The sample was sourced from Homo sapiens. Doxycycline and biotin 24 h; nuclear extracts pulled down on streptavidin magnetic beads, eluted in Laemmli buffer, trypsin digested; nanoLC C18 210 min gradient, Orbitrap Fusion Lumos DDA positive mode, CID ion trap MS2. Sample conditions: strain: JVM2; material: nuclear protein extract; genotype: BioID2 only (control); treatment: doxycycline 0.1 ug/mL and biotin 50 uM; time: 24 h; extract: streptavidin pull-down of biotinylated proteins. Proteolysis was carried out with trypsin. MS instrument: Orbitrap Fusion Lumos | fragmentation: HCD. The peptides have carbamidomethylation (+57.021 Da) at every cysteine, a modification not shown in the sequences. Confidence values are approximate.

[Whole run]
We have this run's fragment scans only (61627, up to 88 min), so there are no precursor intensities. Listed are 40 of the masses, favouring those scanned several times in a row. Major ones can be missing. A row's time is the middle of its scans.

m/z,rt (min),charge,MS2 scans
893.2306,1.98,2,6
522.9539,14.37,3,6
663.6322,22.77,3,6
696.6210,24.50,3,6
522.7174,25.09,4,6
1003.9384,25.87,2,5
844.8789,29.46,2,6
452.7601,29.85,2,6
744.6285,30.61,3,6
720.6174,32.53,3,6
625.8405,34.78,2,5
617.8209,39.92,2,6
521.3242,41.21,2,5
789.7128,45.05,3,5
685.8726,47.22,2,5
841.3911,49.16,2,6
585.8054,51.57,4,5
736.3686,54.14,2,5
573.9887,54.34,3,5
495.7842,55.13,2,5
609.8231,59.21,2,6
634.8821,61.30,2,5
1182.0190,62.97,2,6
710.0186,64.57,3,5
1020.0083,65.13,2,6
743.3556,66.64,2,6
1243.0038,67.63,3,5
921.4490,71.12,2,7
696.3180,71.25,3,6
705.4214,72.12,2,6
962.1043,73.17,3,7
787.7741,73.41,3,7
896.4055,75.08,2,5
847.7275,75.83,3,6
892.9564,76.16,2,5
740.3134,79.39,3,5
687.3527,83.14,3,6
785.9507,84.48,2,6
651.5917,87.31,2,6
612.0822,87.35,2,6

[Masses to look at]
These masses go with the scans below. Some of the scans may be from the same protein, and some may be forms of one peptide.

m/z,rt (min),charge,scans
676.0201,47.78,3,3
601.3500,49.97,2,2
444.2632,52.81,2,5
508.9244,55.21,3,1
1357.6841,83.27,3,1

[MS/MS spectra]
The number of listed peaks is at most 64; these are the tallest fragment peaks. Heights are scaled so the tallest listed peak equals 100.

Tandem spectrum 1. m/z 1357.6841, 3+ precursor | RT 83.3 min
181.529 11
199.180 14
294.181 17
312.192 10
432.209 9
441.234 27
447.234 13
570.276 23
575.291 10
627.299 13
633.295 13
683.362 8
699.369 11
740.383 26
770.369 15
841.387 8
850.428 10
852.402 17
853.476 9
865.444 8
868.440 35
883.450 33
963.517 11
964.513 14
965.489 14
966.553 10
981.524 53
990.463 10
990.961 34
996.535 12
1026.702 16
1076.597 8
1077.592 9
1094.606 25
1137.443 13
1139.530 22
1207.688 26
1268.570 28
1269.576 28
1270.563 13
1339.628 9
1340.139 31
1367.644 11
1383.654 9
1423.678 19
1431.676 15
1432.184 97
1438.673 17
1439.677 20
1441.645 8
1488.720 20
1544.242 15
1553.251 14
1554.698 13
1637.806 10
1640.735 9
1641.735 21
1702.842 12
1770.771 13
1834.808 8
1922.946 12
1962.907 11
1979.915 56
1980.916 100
Matched peaks: 447.23 (y3 +HYK) | 575.29 (y4 +Q) | 852.40 (y6 +NY) | 965.49 (y7 +L) | 1553.25 (y27++) | 1702.84 (y30++ +EGL) | 1922.95 (y34++) | 853.48 (b8) | 966.55 (b9 +L) | 1094.61 (b10 +Q) | 1207.69 (b11 +L) | 1423.68 (y25-H2O++) | 1544.24 (y27-H2O++) | 1076.60 (b10-H2O) | 1077.59 (b10-NH3) | 199.18 (a2)
Best match: IIPTLEEGLQLPSPTATSQLP[+15.9949]LESDAVECLNYQHYK
Posterior probability: 10%
Lower-ranked matches: IIPTLEEGLQLP[+15.9949]SPTATSQLPLESDAVECLNYQHYK, probability 10%; IIPTLEEGLQLPSP[+15.9949]TATSQLPLESDAVECLNYQHYK, probability 10%
Source protein: Heterogeneous nuclear ribonucleoprotein K (HNRNPK, P61978), if the peptide is right

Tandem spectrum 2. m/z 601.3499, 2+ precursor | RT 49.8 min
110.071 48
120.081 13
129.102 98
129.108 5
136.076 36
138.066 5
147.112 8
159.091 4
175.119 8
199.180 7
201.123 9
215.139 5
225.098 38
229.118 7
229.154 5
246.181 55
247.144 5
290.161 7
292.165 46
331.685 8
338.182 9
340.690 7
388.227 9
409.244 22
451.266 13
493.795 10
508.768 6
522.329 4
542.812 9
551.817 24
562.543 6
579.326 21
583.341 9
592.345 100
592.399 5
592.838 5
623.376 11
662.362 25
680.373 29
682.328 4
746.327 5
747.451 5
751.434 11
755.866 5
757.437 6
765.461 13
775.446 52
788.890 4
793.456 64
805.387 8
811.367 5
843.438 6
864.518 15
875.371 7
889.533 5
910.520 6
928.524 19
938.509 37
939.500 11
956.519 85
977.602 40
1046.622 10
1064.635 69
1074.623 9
Matched peaks: 246.18 (y2 +KV) | 409.24 (y3 +Y) | 522.33 (y4 +L) | 623.38 (y5 +T) | 751.43 (y6 +Q) | 864.52 (y7 +L) | 977.60 (y8 +L) | 1064.64 (y9 +S) | 225.10 (b2 +HS) | 338.18 (b3 +L) | 451.27 (b4 +L) | 579.33 (b5 +Q) | 680.37 (b6 +T) | 340.69 (b6++) | 793.46 (b7 +L) | 956.52 (b8 +Y) | 542.81 (b9++ +K) | 229.15 (y2-NH3) | 1046.62 (y9-H2O) | 662.36 (b6-H2O) | 331.69 (b6-H2O++) | 775.45 (b7-H2O) | 388.23 (b7-H2O++) | 938.51 (b8-H2O) | 939.50 (b8-NH3) | 765.46 (a7) | 928.52 (a8) | 592.35 (parent-H2O++) | 592.84 (parent-NH3++) | 201.12 (SL internal) | 215.14 (TL internal) | 292.17 (YK internal) | 110.07 (imm(H)) | 136.08 (imm(Y))
Best match: HSLLQTLYKV
Posterior probability: 99%
Source protein: Ran GTPase-activating protein 1 (RANGAP1, P46060)

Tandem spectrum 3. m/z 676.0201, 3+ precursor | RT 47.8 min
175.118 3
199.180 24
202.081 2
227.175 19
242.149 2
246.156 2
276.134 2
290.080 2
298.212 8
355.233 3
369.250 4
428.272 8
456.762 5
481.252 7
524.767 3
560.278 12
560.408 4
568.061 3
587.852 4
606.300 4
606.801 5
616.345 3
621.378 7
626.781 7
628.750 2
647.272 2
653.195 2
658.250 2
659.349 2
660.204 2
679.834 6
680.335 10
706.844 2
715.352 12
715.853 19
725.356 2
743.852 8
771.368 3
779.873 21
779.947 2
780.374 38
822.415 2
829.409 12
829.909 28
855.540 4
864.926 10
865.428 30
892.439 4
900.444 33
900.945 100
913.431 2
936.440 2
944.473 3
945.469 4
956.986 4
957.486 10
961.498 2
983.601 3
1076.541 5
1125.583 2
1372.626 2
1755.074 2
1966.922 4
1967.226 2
Matched peaks: 175.12 (y1 +R) | 428.27 (y3 +RP) | 961.50 (y8) | 481.25 (y8++) | 524.77 (y9++ +S) | 606.30 (y10++ +Y) | 679.83 (y11++ +F) | 715.35 (y12++ +A) | 779.87 (y13++ +E) | 829.41 (y14++ +V) | 864.93 (y15++ +A) | 900.44 (y16++ +A) | 956.99 (y17++ +L) | 227.18 (b2 +LL) | 298.21 (b3 +A) | 369.25 (b4 +A) | 944.47 (y8-NH3) | 706.84 (y12-NH3++) | 199.18 (a2) | 242.15 (AAV internal) | 355.23 (LAAV internal) | 606.80 (y10++ isotope) | 715.85 (y12++ isotope) | 780.37 (y13++ isotope)
Best match: LLAAVEAFYSPPSHDRPR
Posterior probability: 99%
Source protein: Calcium homeostasis endoplasmic reticulum protein (CHERP, Q8IWX8)

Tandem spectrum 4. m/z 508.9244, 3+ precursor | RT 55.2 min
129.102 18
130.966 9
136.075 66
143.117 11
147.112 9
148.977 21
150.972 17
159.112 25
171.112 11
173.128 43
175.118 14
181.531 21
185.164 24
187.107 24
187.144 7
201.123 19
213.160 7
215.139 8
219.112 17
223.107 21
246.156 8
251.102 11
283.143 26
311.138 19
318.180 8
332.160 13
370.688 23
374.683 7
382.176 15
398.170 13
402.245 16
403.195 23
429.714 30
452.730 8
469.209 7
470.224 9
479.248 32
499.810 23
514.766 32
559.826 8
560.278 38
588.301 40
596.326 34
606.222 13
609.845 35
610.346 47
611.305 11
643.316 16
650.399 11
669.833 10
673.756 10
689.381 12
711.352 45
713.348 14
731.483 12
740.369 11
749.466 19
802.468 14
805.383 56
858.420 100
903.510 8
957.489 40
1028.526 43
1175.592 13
Matched peaks: 175.12 (y1 +R) | 402.25 (y4 +GGI) | 596.33 (y6 +GH) | 711.35 (y7 +D) | 858.42 (y8 +F) | 429.71 (y8++) | 957.49 (y9 +V) | 479.25 (y9++) | 1028.53 (y10 +A) | 514.77 (y10++) | 1175.59 (y11 +F) | 588.30 (y11++) | 669.83 (y12++ +Y) | 713.35 (y13++ +S) | 187.11 (b2 +VS) | 332.16 (b3-H2O) | 159.11 (a2) | 143.12 (AV-CO internal) | 171.11 (AV internal) | 219.11 (FA internal) | 223.11 (SY-CO internal) | 251.10 (SY internal) | 283.14 (YF-CO internal) | 311.14 (YF internal) | 318.18 (FAV internal) | 382.18 (YFA internal) | 398.17 (SYF internal) | 469.21 (SYFA internal) | 136.08 (imm(Y))
Best match: VSYFAVFDGHGGIR
Posterior probability: 99%
Source protein: Integrin-linked kinase-associated serine/threonine phosphatase 2C (ILKAP, Q9H0C8)

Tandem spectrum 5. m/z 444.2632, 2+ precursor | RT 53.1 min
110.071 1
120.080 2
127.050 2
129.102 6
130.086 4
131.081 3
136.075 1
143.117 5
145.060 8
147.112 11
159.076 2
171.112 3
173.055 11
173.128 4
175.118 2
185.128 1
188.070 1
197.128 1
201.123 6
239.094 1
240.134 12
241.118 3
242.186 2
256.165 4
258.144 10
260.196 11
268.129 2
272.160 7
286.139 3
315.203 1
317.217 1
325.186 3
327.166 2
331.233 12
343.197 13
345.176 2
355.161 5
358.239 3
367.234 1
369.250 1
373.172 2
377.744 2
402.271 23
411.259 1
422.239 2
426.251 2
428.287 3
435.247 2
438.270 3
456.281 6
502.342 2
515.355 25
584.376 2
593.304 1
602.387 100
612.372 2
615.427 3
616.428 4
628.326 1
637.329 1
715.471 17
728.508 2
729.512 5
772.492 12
Matched peaks: 147.11 (y1 +K) | 260.20 (y2 +L) | 317.22 (y3 +G) | 171.11 (b2 +GI) | 272.16 (b3 +T) | 343.20 (b4 +A) | 456.28 (b5 +L) | 628.33 (b7 +DG) | 129.10 (y1-H2O) | 130.09 (y1-NH3) | 242.19 (y2-H2O) | 325.19 (b4-H2O) | 438.27 (b5-H2O) | 143.12 (a2) | 315.20 (a4) | 428.29 (a5)
Best match: GITALDGLK
Posterior probability: 99%
Source protein: APRG1 tumor suppressor candidate (APRG1, Q8IVJ8)

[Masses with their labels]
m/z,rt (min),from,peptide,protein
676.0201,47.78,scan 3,LLAAVEAFYSPPSHDRPR,CHERP
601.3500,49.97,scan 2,HSLLQTLYKV,RANGAP1
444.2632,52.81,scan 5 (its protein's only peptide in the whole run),GITALDGLK,APRG1 (rests on one peptide)
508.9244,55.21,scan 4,VSYFAVFDGHGGIR,ILKAP
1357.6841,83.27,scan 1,IIPTLEEGLQLPSPTATSQLP[+15.9949]LESDAVECLNYQHYK (only a guess),"HNRNPK, if the peptide is right"